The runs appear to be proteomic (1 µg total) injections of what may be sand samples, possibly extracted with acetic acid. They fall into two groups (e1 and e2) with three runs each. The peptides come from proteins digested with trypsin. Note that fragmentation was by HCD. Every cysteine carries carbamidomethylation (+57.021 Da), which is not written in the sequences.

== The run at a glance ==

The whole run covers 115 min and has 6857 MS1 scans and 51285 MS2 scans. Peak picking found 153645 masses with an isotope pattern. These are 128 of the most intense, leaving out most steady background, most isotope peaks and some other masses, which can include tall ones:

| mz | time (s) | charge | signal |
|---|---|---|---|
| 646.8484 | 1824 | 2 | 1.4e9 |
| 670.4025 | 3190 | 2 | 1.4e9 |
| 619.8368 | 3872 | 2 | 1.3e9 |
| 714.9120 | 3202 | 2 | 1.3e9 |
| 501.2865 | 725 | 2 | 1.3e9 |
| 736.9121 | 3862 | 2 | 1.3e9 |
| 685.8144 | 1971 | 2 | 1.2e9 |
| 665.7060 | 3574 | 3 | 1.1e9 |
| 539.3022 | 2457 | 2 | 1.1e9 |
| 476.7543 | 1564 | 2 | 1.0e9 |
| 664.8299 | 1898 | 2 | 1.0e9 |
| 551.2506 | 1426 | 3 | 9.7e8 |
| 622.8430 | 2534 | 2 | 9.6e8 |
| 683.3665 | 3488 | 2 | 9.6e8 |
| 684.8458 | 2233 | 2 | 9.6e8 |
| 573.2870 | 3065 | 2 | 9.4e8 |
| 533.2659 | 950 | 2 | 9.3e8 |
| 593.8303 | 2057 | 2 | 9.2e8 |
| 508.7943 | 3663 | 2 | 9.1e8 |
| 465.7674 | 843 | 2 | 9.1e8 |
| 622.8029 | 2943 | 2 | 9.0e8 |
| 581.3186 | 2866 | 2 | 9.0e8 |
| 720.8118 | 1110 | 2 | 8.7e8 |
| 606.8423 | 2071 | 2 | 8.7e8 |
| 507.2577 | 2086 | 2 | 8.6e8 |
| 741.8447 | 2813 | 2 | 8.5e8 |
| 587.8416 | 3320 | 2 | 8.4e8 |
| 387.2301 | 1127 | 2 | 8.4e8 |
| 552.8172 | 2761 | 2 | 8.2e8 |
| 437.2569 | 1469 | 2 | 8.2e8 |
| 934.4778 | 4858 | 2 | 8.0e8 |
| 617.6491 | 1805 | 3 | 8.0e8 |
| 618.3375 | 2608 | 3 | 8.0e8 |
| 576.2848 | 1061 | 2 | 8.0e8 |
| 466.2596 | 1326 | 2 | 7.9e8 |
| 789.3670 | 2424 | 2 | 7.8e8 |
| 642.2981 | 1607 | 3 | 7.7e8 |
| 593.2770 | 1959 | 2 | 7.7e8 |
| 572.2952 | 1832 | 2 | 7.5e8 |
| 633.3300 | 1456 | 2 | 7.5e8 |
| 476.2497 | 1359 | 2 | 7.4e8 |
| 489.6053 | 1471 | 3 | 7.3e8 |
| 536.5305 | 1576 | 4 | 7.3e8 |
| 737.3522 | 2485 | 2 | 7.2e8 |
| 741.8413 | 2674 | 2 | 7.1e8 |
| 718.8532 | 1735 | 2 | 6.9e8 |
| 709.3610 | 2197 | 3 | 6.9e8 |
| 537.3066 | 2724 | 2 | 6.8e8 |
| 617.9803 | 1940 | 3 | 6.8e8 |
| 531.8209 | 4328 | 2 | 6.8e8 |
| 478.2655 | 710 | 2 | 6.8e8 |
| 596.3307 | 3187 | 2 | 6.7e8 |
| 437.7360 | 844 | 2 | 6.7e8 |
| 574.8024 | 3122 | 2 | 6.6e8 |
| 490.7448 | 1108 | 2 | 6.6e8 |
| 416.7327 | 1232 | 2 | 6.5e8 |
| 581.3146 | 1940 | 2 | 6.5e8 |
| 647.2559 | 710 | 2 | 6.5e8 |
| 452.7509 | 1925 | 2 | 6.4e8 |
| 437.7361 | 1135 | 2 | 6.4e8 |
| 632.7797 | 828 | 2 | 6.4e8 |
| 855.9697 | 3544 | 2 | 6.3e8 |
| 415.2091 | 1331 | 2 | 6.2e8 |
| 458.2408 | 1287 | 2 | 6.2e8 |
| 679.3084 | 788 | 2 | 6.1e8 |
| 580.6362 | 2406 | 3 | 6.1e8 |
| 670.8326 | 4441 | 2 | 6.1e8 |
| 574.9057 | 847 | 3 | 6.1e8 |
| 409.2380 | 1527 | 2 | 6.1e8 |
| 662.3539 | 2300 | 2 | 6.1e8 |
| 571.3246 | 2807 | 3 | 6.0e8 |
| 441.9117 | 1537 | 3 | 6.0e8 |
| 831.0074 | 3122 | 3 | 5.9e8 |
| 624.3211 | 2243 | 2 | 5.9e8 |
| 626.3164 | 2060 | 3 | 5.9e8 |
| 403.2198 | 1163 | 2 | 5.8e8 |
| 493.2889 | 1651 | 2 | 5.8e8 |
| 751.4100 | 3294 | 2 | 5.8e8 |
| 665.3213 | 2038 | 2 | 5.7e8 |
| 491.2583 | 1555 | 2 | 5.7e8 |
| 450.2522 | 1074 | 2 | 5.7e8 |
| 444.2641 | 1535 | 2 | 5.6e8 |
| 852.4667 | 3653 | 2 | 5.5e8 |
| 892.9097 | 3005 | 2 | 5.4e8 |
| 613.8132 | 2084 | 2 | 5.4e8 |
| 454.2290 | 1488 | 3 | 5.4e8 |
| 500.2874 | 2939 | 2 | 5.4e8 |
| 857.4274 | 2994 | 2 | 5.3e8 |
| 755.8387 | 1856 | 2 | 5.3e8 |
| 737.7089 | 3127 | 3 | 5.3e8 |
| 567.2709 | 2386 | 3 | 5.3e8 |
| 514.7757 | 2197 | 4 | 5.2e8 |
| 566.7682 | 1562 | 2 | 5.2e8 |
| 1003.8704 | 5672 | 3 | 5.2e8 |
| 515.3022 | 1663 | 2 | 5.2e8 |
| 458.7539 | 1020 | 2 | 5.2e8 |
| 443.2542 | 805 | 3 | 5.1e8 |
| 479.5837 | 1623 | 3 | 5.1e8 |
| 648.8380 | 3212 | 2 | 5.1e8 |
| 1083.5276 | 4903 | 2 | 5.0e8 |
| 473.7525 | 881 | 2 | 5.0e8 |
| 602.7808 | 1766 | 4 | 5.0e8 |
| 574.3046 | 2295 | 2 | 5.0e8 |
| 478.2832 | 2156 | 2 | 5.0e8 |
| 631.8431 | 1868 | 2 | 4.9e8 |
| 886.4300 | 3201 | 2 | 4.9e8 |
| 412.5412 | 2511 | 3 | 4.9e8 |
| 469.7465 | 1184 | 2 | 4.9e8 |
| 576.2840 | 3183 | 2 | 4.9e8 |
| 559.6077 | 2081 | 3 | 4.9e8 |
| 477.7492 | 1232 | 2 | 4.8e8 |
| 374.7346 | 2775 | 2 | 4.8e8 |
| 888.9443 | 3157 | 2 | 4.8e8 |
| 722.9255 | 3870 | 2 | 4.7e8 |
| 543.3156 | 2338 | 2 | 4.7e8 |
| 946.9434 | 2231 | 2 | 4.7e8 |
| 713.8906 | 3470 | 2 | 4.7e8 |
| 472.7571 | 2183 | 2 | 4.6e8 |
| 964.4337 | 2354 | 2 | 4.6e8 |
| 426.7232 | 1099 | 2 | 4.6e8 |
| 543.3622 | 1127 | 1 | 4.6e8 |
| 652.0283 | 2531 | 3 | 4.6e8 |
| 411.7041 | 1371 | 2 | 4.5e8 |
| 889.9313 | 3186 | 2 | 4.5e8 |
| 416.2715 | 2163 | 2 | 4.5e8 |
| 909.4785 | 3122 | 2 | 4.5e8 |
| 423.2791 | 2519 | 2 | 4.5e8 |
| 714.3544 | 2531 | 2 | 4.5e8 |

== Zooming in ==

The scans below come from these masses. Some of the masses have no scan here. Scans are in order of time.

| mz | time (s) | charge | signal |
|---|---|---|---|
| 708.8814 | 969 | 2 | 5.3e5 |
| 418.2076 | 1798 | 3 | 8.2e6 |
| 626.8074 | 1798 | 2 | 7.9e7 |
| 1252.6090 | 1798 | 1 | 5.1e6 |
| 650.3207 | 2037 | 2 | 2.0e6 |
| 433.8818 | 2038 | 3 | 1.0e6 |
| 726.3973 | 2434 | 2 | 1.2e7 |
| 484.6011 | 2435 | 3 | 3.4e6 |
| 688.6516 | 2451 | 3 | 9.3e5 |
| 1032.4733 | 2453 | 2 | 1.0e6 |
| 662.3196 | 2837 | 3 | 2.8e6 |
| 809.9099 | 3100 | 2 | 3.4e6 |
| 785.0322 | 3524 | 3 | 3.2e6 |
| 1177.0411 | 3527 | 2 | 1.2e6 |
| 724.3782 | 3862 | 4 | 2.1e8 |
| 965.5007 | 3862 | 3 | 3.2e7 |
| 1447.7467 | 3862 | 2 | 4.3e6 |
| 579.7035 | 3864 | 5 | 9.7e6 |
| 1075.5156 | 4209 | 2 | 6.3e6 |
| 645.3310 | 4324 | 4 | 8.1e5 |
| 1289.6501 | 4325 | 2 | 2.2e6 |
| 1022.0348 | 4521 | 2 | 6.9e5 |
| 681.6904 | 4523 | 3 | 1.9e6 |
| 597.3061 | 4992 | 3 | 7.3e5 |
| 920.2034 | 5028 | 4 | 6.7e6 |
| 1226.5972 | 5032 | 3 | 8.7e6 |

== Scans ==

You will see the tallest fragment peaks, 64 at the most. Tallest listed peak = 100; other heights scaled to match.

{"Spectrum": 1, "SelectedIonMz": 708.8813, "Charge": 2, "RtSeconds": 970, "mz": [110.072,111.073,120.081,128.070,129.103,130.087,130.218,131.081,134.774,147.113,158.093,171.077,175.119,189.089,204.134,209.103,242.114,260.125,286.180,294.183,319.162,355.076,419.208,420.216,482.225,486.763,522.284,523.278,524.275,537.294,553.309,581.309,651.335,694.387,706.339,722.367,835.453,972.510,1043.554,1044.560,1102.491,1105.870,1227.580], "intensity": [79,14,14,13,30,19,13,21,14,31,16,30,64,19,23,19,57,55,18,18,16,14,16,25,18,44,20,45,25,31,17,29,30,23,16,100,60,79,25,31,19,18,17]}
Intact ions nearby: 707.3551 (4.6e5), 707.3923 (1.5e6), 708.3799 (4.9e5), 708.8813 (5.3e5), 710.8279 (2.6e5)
Candidates:
- STALAHLANGPHAR isolated at M+1 | 99%
Fragment annotation: 175.119 is y_1 | 537.294 is y_5 | 651.335 is y_6 | 722.367 is y_7 | 835.453 is y_8 | 972.510 is y_9 | 486.763 is y_9++ | 1043.554 is y_10 | 522.284 is y_10++ | 189.089 is b_2 | 260.125 is b_3 | 581.309 is b_6 | 694.387 is b_7 | 158.093 is y_1-NH3 | 171.077 is b_2-H2O | 242.114 is b_3-H2O | 553.309 is a_6 | 209.103 is int AH | 286.180 is int TAL | 110.072 is H immonium | 1044.560 is y_10 iso1

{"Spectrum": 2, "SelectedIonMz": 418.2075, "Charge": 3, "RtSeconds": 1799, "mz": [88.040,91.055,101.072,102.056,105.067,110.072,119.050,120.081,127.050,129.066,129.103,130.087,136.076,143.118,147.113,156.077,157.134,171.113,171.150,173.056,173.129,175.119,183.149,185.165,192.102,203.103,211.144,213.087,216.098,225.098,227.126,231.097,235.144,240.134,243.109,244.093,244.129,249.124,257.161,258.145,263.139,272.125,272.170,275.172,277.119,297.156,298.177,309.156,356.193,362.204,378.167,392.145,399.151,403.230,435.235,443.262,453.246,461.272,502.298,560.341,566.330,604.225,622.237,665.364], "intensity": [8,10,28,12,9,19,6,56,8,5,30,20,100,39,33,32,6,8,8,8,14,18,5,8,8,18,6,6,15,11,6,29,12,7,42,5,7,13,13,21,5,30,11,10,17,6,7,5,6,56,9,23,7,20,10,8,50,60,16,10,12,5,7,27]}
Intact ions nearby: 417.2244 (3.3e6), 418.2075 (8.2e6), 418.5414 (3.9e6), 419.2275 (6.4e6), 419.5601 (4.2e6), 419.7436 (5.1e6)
Candidates:
- TEFEDAVVSQK | 99%
Fragment annotation: 147.113 is y_1 | 275.172 is y_2 | 362.204 is y_3 | 461.272 is y_4 | 560.341 is y_5 | 231.097 is b_2 | 378.167 is b_3 | 622.237 is b_5 | 129.103 is y_1-H2O | 130.087 is y_1-NH3 | 257.161 is y_2-H2O | 258.145 is y_2-NH3 | 443.262 is y_4-H2O | 213.087 is b_2-H2O | 604.225 is b_5-H2O | 203.103 is a_2 | 392.145 is int FED | 88.040 is D immonium | 101.072 is Q immonium | 102.056 is E immonium | 120.081 is F immonium

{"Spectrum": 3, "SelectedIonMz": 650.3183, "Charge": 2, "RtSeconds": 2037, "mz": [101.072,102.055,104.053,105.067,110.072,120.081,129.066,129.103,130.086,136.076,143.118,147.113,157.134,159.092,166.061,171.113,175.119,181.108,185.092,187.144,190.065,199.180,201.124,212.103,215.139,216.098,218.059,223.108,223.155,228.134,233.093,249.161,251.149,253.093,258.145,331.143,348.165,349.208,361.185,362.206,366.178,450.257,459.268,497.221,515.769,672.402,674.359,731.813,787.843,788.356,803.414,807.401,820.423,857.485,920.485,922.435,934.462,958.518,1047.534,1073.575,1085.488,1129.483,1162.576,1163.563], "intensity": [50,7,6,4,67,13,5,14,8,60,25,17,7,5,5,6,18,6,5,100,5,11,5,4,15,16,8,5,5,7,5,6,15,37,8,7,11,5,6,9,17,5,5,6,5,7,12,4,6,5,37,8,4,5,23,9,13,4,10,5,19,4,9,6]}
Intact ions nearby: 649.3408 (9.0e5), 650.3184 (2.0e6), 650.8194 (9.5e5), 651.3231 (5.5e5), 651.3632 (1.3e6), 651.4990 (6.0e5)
Candidates:
- TIYDNGWTTTK | 99%
Fragment annotation: 147.113 is y_1 | 349.208 is y_3 | 450.257 is y_4 | 807.401 is y_7 | 922.435 is y_8 | 1085.488 is y_9 | 215.139 is b_2 | 129.103 is y_1-H2O | 130.086 is y_1-NH3 | 187.144 is a_2 | 136.076 is Y immonium | 159.092 is W immonium

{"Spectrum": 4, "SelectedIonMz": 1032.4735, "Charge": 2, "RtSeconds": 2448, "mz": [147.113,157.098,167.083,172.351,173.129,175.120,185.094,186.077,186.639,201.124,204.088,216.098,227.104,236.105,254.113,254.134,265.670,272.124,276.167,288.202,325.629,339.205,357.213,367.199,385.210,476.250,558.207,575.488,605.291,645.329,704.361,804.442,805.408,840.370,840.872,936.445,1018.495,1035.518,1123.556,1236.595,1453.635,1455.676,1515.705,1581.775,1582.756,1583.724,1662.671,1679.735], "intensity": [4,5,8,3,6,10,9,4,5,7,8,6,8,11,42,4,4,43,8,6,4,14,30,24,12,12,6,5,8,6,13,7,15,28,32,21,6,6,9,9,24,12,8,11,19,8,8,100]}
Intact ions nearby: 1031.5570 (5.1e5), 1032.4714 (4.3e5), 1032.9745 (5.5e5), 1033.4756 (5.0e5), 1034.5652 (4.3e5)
Candidates:
- PSSIPEGCNSVMTVEAETR | 99%
Fragment annotation: 175.120 is y_1 | 276.167 is y_2 | 476.250 is y_4 | 605.291 is y_5 | 704.361 is y_6 | 805.408 is y_7 | 936.445 is y_8 | 1035.518 is y_9 | 1236.595 is y_11 | 1453.635 is y_13 | 1679.735 is y_15 | 840.370 is y_15++ | 185.094 is b_2 | 272.124 is b_3 | 385.210 is b_4 | 1018.495 is y_9-NH3 | 167.083 is b_2-H2O | 254.113 is b_3-H2O | 367.199 is b_4-H2O | 157.098 is a_2 | 357.213 is a_4 | 173.129 is int SI-CO | 201.124 is int SI | 227.104 is int PE | 840.872 is y_15++ iso1

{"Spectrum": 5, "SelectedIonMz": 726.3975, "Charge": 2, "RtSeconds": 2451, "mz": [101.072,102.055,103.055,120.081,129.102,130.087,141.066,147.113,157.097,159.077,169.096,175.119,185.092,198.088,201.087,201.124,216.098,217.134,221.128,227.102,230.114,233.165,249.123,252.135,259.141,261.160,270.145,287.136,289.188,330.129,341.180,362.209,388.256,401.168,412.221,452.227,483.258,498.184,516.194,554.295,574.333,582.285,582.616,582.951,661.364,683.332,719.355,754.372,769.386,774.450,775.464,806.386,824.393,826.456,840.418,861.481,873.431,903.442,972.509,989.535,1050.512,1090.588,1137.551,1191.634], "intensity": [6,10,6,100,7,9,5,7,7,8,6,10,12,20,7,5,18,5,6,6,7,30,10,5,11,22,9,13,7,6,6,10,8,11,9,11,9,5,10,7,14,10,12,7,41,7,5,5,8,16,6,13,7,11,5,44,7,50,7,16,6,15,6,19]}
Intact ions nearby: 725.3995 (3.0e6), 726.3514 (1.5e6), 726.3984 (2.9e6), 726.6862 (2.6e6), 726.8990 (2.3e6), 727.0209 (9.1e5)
Candidates:
- IFTTQSISGTGALR | 99%
Fragment annotation: 175.119 is y_1 | 574.333 is y_6 | 661.364 is y_7 | 774.450 is y_8 | 861.481 is y_9 | 989.535 is y_10 | 1090.588 is y_11 | 1191.634 is y_12 | 261.160 is b_2 | 362.209 is b_3 | 972.509 is y_10-NH3 | 233.165 is a_2 | 141.066 is int GT-H2O | 159.077 is int GT | 198.088 is int QS-H2O | 201.124 is int SI | 216.098 is int QS | 221.128 is int FT-CO | 230.114 is int TQ | 249.123 is int FT | 287.136 is int GTGA | 101.072 is Q immonium | 120.081 is F immonium

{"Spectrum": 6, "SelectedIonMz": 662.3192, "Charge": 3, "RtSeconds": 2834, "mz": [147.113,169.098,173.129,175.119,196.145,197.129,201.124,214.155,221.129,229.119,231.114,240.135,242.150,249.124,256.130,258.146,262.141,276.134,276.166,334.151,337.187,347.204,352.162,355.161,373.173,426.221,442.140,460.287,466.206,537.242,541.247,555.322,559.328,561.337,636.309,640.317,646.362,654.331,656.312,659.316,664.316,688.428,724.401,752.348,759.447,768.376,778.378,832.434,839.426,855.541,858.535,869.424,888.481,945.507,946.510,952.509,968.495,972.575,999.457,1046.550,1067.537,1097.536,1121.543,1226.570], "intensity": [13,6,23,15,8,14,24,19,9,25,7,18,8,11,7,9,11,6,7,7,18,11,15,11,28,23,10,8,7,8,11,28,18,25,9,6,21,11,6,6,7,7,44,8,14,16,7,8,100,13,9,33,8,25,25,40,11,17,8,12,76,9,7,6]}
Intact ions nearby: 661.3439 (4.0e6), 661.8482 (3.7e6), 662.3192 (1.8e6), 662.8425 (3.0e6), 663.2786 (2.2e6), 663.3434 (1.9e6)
Candidates:
- QIGMIDTEEVTNLDHNR | 99%
Fragment annotation: 175.119 is y_1 | 426.221 is y_3 | 541.247 is y_4 | 654.331 is y_5 | 768.376 is y_6 | 869.424 is y_7 | 968.495 is y_8 | 1097.536 is y_9 | 1226.570 is y_10 | 664.316 is y_11++ | 778.378 is y_13++ | 242.150 is b_2 | 640.317 is b_6-H2O | 999.457 is b_9-H2O | 214.155 is a_2 | 656.312 is parent-H2O+++
Probable second peptide in the scan: GSIDIDYTLATR/2 at m/z 662.84, with 258.146 is b_3 | 276.166 is y_2 | 347.204 is y_3 | 373.173 is b_4 | 460.287 is y_4 | 561.337 is y_5 | 724.401 is y_6 | 839.426 is y_7 | 952.509 is y_8 | 1067.537 is y_9

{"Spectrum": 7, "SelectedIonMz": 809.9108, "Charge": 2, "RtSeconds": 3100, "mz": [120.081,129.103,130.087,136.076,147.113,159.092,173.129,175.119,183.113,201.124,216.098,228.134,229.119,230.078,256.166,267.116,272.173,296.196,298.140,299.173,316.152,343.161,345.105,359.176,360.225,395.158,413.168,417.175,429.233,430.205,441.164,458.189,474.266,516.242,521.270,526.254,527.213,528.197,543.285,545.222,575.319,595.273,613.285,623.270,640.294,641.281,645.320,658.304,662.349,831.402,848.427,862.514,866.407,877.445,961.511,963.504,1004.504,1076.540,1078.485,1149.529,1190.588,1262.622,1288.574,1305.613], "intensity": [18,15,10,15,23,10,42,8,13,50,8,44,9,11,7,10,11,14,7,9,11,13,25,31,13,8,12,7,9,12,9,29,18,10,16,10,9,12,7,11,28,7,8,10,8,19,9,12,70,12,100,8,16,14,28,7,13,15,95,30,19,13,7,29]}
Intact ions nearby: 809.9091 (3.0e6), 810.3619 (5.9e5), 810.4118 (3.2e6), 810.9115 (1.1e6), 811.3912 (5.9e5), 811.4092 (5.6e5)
Candidates:
- LSIDNDIWSTNNVK | 99%
Fragment annotation: 147.113 is y_1 | 360.225 is y_3 | 474.266 is y_4 | 575.319 is y_5 | 662.349 is y_6 | 848.427 is y_7 | 961.511 is y_8 | 1076.540 is y_9 | 1190.588 is y_10 | 1305.613 is y_11 | 201.124 is b_2 | 429.233 is b_4 | 543.285 is b_5 | 658.304 is b_6 | 129.103 is y_1-H2O | 130.087 is y_1-NH3 | 645.320 is y_6-NH3 | 831.402 is y_7-NH3 | 1288.574 is y_11-NH3 | 183.113 is b_2-H2O | 296.196 is b_3-H2O | 526.254 is b_5-NH3 | 640.294 is b_6-H2O | 641.281 is b_6-NH3 | 173.129 is a_2 | 216.098 is int TN | 229.119 is int ID | 230.078 is int DN | 298.140 is int SID-H2O | 316.152 is int SID | 343.161 is int IDN | 345.105 is int DND | 417.175 is int STNN | 458.189 is int IDND | 159.092 is W immonium
Probable second peptide in the scan: LNMLAPDVMDSATSR/2 at m/z 810.89, with 175.119 is y_1 | 228.134 is b_2 | 359.176 is b_3 | 521.270 is y_5 | 866.407 is y_8 | 1078.485 is y_10 | 1149.529 is y_11

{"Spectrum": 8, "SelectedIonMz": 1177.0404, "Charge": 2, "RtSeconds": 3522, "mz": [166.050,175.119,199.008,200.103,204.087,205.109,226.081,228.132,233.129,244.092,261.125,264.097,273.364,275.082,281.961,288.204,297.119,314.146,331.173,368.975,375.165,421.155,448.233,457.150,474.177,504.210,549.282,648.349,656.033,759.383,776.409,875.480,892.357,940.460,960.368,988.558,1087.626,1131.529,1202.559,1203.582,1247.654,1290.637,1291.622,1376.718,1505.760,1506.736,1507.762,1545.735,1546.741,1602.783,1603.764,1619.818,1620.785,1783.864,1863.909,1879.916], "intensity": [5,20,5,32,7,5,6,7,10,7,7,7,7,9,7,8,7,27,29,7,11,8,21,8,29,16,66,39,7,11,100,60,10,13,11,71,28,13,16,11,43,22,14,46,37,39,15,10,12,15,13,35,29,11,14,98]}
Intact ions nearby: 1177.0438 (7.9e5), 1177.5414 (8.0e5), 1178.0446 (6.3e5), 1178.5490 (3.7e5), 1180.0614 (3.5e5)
Candidates:
- AQNCPYNEECVLVQVTCIR | 99%
Fragment annotation: 175.119 is y_1 | 288.204 is y_2 | 448.233 is y_3 | 549.282 is y_4 | 648.349 is y_5 | 776.409 is y_6 | 875.480 is y_7 | 988.558 is y_8 | 1087.626 is y_9 | 1247.654 is y_10 | 1376.718 is y_11 | 1505.760 is y_12 | 1879.916 is y_15 | 940.460 is y_15++ | 200.103 is b_2 | 314.146 is b_3 | 474.177 is b_4 | 759.383 is y_6-NH3 | 1602.783 is y_13-NH3 | 297.119 is b_3-NH3 | 457.150 is b_4-NH3 | 960.368 is b_8-NH3 | 226.081 is int NE-H2O | 228.132 is int VQ | 233.129 is int PY-CO | 244.092 is int NE | 261.125 is int PY | 275.082 is int NC | 375.165 is int PYN | 421.155 is int CPY | 504.210 is int PYNE

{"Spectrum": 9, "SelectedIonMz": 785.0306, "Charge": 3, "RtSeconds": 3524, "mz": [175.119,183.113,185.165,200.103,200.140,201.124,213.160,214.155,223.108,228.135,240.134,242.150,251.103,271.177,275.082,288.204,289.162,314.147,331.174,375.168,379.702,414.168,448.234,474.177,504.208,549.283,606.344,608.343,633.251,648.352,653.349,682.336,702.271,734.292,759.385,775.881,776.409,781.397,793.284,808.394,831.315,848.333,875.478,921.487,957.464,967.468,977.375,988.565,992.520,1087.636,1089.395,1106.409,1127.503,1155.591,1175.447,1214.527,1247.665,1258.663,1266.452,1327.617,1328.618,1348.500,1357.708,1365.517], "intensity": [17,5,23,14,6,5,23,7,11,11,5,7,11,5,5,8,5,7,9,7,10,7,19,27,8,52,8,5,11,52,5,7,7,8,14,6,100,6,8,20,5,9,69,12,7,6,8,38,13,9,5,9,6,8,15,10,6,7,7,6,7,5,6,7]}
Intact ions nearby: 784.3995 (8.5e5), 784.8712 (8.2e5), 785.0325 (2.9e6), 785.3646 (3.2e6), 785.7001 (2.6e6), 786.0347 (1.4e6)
The same neutral mass as scan 8, at another charge and at about the same time. Recurring here: that scan's y_3, y_4, y_5, y_6, y_7, y_8, y_9 and y_10.
Candidates:
- AQNCPYNEECVLVQVTCIR | 99%
Fragment annotation: 175.119 is y_1 | 288.204 is y_2 | 448.234 is y_3 | 549.283 is y_4 | 648.352 is y_5 | 776.409 is y_6 | 875.478 is y_7 | 988.565 is y_8 | 1087.636 is y_9 | 1247.665 is y_10 | 200.103 is b_2 | 314.147 is b_3 | 474.177 is b_4 | 734.292 is b_6 | 848.333 is b_7 | 977.375 is b_8 | 1266.452 is b_10 | 1365.517 is b_11 | 271.177 is y_2-NH3 | 759.385 is y_6-NH3 | 379.702 is y_6-H2O++ | 831.315 is b_7-NH3 | 1089.395 is b_9-NH3 | 1348.500 is b_11-NH3 | 183.113 is int VT-H2O | 185.165 is int VL-CO | 200.140 is int VQ-CO | 201.124 is int VT | 213.160 is int VL | 228.135 is int VQ | 275.082 is int NC | 375.168 is int PYN | 504.208 is int PYNE | 633.251 is int PYNEE | 793.284 is int PYNEEC

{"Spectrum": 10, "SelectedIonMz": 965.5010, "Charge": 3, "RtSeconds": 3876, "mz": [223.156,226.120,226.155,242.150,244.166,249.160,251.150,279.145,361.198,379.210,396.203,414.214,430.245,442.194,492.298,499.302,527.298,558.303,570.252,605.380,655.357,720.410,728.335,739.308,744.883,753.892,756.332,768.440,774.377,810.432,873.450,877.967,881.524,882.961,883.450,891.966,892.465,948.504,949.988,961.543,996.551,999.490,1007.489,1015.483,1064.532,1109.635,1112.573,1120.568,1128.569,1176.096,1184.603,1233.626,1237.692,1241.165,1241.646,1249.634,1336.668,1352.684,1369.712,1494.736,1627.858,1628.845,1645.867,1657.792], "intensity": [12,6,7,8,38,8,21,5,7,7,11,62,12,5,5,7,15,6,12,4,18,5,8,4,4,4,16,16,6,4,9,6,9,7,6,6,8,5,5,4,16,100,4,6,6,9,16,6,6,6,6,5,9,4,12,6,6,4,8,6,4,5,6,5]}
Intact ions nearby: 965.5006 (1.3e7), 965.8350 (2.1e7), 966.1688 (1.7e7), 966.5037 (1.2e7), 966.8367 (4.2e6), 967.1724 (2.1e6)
Candidates:
- YIHLQLIDIQYSASHIPQSEQWPK | 99%
Fragment annotation: 244.166 is y_2 | 430.245 is y_3 | 558.303 is y_4 | 774.377 is y_6 | 999.490 is y_8 | 1112.573 is y_9 | 1249.634 is y_10 | 1336.668 is y_11 | 1494.736 is y_13 | 1657.792 is y_14 | 1007.489 is y_17++ | 1120.568 is y_19++ | 1184.603 is y_20++ | 873.450 is y_22+++ | 414.214 is b_3 | 527.298 is b_4 | 655.357 is b_5 | 768.440 is b_6 | 881.524 is b_7 | 996.551 is b_8 | 1109.635 is b_9 | 1237.692 is b_10 | 1645.867 is b_14 | 891.966 is b_15++ | 948.504 is b_16++ | 226.155 is y_2-H2O | 1176.096 is y_20-NH3++ | 396.203 is b_3-H2O | 1627.858 is b_14-H2O | 1628.845 is b_14-NH3 | 882.961 is b_15-H2O++ | 883.450 is b_15-NH3++ | 249.160 is a_2 | 499.302 is a_4 | 223.156 is int IH-CO | 226.120 is int PQ | 242.150 is int LQ | 251.150 is int IH | 379.210 is int HLQ | 442.194 is int PQSE | 570.252 is int PQSEQ | 756.332 is int PQSEQW | 892.465 is b_15++ iso1

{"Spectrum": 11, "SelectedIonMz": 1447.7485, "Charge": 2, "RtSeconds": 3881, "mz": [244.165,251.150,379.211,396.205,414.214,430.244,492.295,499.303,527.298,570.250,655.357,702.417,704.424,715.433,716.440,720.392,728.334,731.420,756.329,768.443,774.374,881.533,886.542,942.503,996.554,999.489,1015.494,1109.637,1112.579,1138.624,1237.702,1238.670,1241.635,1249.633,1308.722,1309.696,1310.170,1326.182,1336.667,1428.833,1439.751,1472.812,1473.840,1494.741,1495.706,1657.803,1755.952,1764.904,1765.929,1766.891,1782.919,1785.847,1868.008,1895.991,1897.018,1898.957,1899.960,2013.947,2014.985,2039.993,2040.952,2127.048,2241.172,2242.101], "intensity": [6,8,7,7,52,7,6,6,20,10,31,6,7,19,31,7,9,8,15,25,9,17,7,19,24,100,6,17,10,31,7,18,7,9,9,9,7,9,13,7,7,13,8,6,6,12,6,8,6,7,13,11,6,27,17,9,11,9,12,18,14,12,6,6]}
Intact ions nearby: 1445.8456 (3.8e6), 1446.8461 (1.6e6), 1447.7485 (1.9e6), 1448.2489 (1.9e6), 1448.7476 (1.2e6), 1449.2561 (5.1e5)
The same neutral mass as scan 10, at another charge and at about the same time. The peaks in common include scan 10's y_3, y_6, y_8, y_9, y_10, y_11, y_13 and y_14.
Candidates:
- YIHLQLIDIQYSASHIPQSEQWPK | 99%
Fragment annotation: 244.165 is y_2 | 430.244 is y_3 | 774.374 is y_6 | 999.489 is y_8 | 1112.579 is y_9 | 1249.633 is y_10 | 1336.667 is y_11 | 1494.741 is y_13 | 1657.803 is y_14 | 1785.847 is y_15 | 1898.957 is y_16 | 2013.947 is y_17 | 2127.048 is y_18 | 1309.696 is y_22++ | 414.214 is b_3 | 527.298 is b_4 | 655.357 is b_5 | 768.443 is b_6 | 881.533 is b_7 | 996.554 is b_8 | 1109.637 is b_9 | 1237.702 is b_10 | 1782.919 is b_15 | 1895.991 is b_16 | 1326.182 is b_22++ | 396.205 is b_3-H2O | 1764.904 is b_15-H2O | 499.303 is a_4 | 1868.008 is a_16 | 251.150 is int IH | 379.211 is int HLQ | 492.295 is int IHLQ | 570.250 is int PQSEQ | 756.329 is int PQSEQW | 1899.960 is y_16 iso1

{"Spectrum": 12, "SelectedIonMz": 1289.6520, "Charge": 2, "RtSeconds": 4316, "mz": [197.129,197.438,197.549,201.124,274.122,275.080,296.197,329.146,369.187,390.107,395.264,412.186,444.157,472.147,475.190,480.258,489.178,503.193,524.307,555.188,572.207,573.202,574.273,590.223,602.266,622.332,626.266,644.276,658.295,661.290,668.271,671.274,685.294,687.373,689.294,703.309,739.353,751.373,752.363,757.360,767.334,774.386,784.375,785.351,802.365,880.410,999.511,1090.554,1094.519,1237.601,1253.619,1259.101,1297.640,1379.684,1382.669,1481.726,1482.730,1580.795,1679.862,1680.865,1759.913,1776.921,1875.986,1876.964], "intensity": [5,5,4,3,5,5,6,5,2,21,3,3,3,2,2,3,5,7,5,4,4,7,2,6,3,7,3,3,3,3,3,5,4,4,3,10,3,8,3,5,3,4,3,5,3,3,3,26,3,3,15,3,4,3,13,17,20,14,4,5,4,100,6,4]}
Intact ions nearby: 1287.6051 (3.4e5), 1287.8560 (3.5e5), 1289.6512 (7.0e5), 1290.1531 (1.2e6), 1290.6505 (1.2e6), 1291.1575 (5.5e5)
Candidates:
- LSLCNDVPVVVEYPIEENGYLR | 99%
Fragment annotation: 622.332 is y_5 | 751.373 is y_6 | 880.410 is y_7 | 1090.554 is y_9 | 1253.619 is y_10 | 1382.669 is y_11 | 1481.726 is y_12 | 1580.795 is y_13 | 1679.862 is y_14 | 1776.921 is y_15 | 1875.986 is y_16 | 201.124 is b_2 | 703.309 is b_6 | 296.197 is b_3-H2O | 685.294 is b_6-H2O | 784.375 is b_7-H2O | 785.351 is b_7-NH3 | 1680.865 is b_15-H2O | 197.129 is int VP | 274.122 is int LC | 275.080 is int CN | 329.146 is int NDV | 390.107 is int CND | 395.264 is int VPVV | 489.178 is int CNDV | 503.193 is int LCND | 524.307 is int PVVVE | 687.373 is int PVVVEY | 1482.730 is y_12 iso1

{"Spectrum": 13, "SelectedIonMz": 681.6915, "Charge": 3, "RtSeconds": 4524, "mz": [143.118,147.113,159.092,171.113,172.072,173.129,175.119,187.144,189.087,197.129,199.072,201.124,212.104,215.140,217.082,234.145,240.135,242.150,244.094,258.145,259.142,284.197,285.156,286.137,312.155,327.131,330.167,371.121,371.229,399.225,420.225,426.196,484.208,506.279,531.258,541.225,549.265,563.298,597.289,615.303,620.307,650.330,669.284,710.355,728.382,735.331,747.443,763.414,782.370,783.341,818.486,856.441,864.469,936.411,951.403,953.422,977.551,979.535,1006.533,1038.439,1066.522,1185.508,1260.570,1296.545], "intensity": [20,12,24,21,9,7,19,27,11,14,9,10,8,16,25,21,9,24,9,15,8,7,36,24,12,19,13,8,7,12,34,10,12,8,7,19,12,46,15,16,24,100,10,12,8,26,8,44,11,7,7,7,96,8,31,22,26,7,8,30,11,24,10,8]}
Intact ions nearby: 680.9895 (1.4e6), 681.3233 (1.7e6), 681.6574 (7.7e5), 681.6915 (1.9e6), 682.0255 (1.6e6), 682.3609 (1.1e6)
Candidates:
- GLNPNDVDQLITISGMVTR | 99%
Fragment annotation: 175.119 is y_1 | 506.279 is y_4 | 563.298 is y_5 | 650.330 is y_6 | 763.414 is y_7 | 864.469 is y_8 | 977.551 is y_9 | 171.113 is b_2 | 285.156 is b_3 | 710.355 is b_7 | 953.422 is b_9 | 1066.522 is b_10 | 259.142 is y_2-NH3 | 936.411 is b_9-NH3 | 143.118 is a_2 | 173.129 is int IS-CO | 187.144 is int IT-CO | 197.129 is int IT-H2O | 201.124 is int IS | 212.104 is int NP | 215.140 is int IT | 240.135 is int ISG-H2O | 242.150 is int QL | 244.094 is int DQ | 258.145 is int ISG | 327.131 is int PND | 541.225 is int PNDVD | 669.284 is int PNDVDQ

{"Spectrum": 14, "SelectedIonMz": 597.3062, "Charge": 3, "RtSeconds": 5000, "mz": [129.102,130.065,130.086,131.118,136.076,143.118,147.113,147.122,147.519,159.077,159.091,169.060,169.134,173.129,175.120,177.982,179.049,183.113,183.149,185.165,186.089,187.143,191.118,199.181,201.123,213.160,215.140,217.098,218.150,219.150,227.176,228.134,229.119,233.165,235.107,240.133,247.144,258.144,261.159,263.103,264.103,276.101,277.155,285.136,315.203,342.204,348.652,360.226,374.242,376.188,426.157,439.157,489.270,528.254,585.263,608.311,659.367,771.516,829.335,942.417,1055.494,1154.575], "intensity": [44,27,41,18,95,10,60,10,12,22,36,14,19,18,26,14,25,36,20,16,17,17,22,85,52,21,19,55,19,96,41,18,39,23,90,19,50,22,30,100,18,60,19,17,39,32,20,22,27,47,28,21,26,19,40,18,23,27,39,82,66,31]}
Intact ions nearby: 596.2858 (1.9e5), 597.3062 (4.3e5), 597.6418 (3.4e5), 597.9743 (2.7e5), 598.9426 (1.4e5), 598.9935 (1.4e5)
Candidates:
- FDLIFVLLDEHDADK | 99%
Fragment annotation: 147.113 is y_1 | 585.263 is y_5 | 829.335 is y_7 | 942.417 is y_8 | 1055.494 is y_9 | 528.254 is y_9++ | 1154.575 is y_10 | 263.103 is b_2 | 376.188 is b_3 | 489.270 is b_4 | 129.102 is y_1-H2O | 130.086 is y_1-NH3 | 348.652 is y_6-H2O++ | 235.107 is a_2 | 342.204 is int DLI | 360.226 is int IFV | 374.242 is int LIF | 439.157 is int HDAD

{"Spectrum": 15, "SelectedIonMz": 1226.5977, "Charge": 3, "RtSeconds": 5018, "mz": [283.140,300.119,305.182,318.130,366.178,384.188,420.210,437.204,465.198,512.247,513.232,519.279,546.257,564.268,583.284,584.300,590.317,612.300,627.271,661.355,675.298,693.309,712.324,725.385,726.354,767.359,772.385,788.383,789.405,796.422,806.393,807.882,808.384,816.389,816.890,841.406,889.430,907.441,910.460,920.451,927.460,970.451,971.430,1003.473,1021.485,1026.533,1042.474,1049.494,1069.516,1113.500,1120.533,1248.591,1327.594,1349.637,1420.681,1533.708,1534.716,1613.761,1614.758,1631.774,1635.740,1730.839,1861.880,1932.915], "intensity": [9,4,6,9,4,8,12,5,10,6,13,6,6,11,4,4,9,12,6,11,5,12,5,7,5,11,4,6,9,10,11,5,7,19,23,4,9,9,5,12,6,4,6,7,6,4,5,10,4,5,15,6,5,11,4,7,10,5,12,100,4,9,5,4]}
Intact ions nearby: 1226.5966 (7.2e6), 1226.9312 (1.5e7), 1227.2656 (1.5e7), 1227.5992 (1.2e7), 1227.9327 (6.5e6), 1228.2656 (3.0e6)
Candidates:
- TTDFVELTNPATNEVIAMVPNATQAEMQAAVDSAK | 99%
Fragment annotation: 305.182 is y_3 | 420.210 is y_4 | 519.279 is y_5 | 590.317 is y_6 | 661.355 is y_7 | 789.405 is y_8 | 920.451 is y_9 | 1049.494 is y_10 | 1120.533 is y_11 | 1248.591 is y_12 | 1349.637 is y_13 | 1420.681 is y_14 | 1534.716 is y_15 | 1631.774 is y_16 | 816.389 is y_16++ | 1730.839 is y_17 | 1861.880 is y_18 | 1932.915 is y_19 | 318.130 is b_3 | 465.198 is b_4 | 564.268 is b_5 | 693.309 is b_6 | 806.393 is b_7 | 907.441 is b_8 | 1021.485 is b_9 | 1533.708 is b_14 | 772.385 is y_8-NH3 | 1613.761 is y_16-H2O | 807.882 is y_16-NH3++ | 300.119 is b_3-H2O | 546.257 is b_5-H2O | 675.298 is b_6-H2O | 788.383 is b_7-H2O | 889.430 is b_8-H2O | 1003.473 is b_9-H2O | 1614.758 is b_15-H2O | 437.204 is a_4 | 283.140 is int NPA | 384.188 is int TNPA | 512.247 is int PNATQ | 513.232 is int PATNE | 583.284 is int PNATQA | 612.300 is int PATNEV | 808.384 is y_16-NH3++ iso1 | 816.890 is y_16++ iso1

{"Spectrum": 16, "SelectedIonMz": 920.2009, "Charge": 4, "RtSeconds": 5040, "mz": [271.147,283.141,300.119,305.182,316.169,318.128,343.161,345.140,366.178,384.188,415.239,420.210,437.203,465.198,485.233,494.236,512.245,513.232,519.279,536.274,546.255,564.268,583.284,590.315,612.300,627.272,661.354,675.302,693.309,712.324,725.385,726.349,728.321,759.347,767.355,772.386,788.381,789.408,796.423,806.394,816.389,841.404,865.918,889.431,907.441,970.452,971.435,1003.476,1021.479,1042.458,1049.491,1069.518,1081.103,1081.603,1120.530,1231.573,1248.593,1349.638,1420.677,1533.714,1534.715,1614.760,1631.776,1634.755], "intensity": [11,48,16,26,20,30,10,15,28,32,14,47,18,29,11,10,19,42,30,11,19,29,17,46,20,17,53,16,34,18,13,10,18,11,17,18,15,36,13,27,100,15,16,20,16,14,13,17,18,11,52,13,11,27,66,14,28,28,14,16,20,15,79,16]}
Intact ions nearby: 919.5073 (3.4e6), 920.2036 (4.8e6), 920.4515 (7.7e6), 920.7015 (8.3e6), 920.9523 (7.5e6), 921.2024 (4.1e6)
Same neutral mass as scan 15, at another charge and at about the same time. Shared peaks include scan 15's y_10, y_11, y_12, y_13, y_14, y_15, y_16 and y_16++.
Candidates:
- TTDFVELTNPATNEVIAMVPNATQAEMQAAVDSAK | 99%
Fragment annotation: 305.182 is y_3 | 420.210 is y_4 | 519.279 is y_5 | 590.315 is y_6 | 661.354 is y_7 | 789.408 is y_8 | 1049.491 is y_10 | 1120.530 is y_11 | 1248.593 is y_12 | 1349.638 is y_13 | 1420.677 is y_14 | 1534.715 is y_15 | 1631.776 is y_16 | 816.389 is y_16++ | 865.918 is y_17++ | 318.128 is b_3 | 465.198 is b_4 | 564.268 is b_5 | 693.309 is b_6 | 806.394 is b_7 | 907.441 is b_8 | 1021.479 is b_9 | 1533.714 is b_14 | 772.386 is y_8-NH3 | 1231.573 is y_12-NH3 | 759.347 is y_15-NH3++ | 300.119 is b_3-H2O | 546.255 is b_5-H2O | 675.302 is b_6-H2O | 788.381 is b_7-H2O | 889.431 is b_8-H2O | 1003.476 is b_9-H2O | 1614.760 is b_15-H2O | 437.203 is a_4 | 536.274 is a_5 | 283.141 is int NPA | 316.169 is int IAM | 343.161 is int NEV | 345.140 is int TNE | 384.188 is int TNPA | 415.239 is int VIAM | 512.245 is int PNATQ | 513.232 is int PATNE | 583.284 is int PNATQA | 612.300 is int PATNEV

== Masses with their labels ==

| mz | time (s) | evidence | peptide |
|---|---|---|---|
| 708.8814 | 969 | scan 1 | STALAHLANGPHAR isolated at M+1 |
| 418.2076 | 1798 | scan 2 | TEFEDAVVSQK |
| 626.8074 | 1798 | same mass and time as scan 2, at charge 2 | TEFEDAVVSQK |
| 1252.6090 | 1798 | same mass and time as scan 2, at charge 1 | TEFEDAVVSQK |
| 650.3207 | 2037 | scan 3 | TIYDNGWTTTK |
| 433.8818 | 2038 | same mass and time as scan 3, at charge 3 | TIYDNGWTTTK |
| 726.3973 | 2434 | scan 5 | IFTTQSISGTGALR |
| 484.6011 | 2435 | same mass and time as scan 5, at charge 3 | IFTTQSISGTGALR |
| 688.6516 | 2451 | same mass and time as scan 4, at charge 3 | PSSIPEGCNSVMTVEAETR |
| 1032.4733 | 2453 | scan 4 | PSSIPEGCNSVMTVEAETR |
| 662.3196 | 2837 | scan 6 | QIGMIDTEEVTNLDHNR |
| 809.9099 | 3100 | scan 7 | LSIDNDIWSTNNVK |
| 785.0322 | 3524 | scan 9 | AQNCPYNEECVLVQVTCIR |
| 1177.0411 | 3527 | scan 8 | AQNCPYNEECVLVQVTCIR |
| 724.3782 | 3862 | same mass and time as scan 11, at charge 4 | YIHLQLIDIQYSASHIPQSEQWPK |
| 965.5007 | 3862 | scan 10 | YIHLQLIDIQYSASHIPQSEQWPK |
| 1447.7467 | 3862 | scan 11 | YIHLQLIDIQYSASHIPQSEQWPK |
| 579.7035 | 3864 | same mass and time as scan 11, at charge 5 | YIHLQLIDIQYSASHIPQSEQWPK |
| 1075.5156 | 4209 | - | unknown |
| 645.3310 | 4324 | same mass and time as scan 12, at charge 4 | LSLCNDVPVVVEYPIEENGYLR |
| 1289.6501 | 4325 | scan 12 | LSLCNDVPVVVEYPIEENGYLR |
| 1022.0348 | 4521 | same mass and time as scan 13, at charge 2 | GLNPNDVDQLITISGMVTR |
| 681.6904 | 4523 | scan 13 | GLNPNDVDQLITISGMVTR |
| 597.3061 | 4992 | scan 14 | FDLIFVLLDEHDADK |
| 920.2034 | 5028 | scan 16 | TTDFVELTNPATNEVIAMVPNATQAEMQAAVDSAK |
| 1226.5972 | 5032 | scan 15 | TTDFVELTNPATNEVIAMVPNATQAEMQAAVDSAK |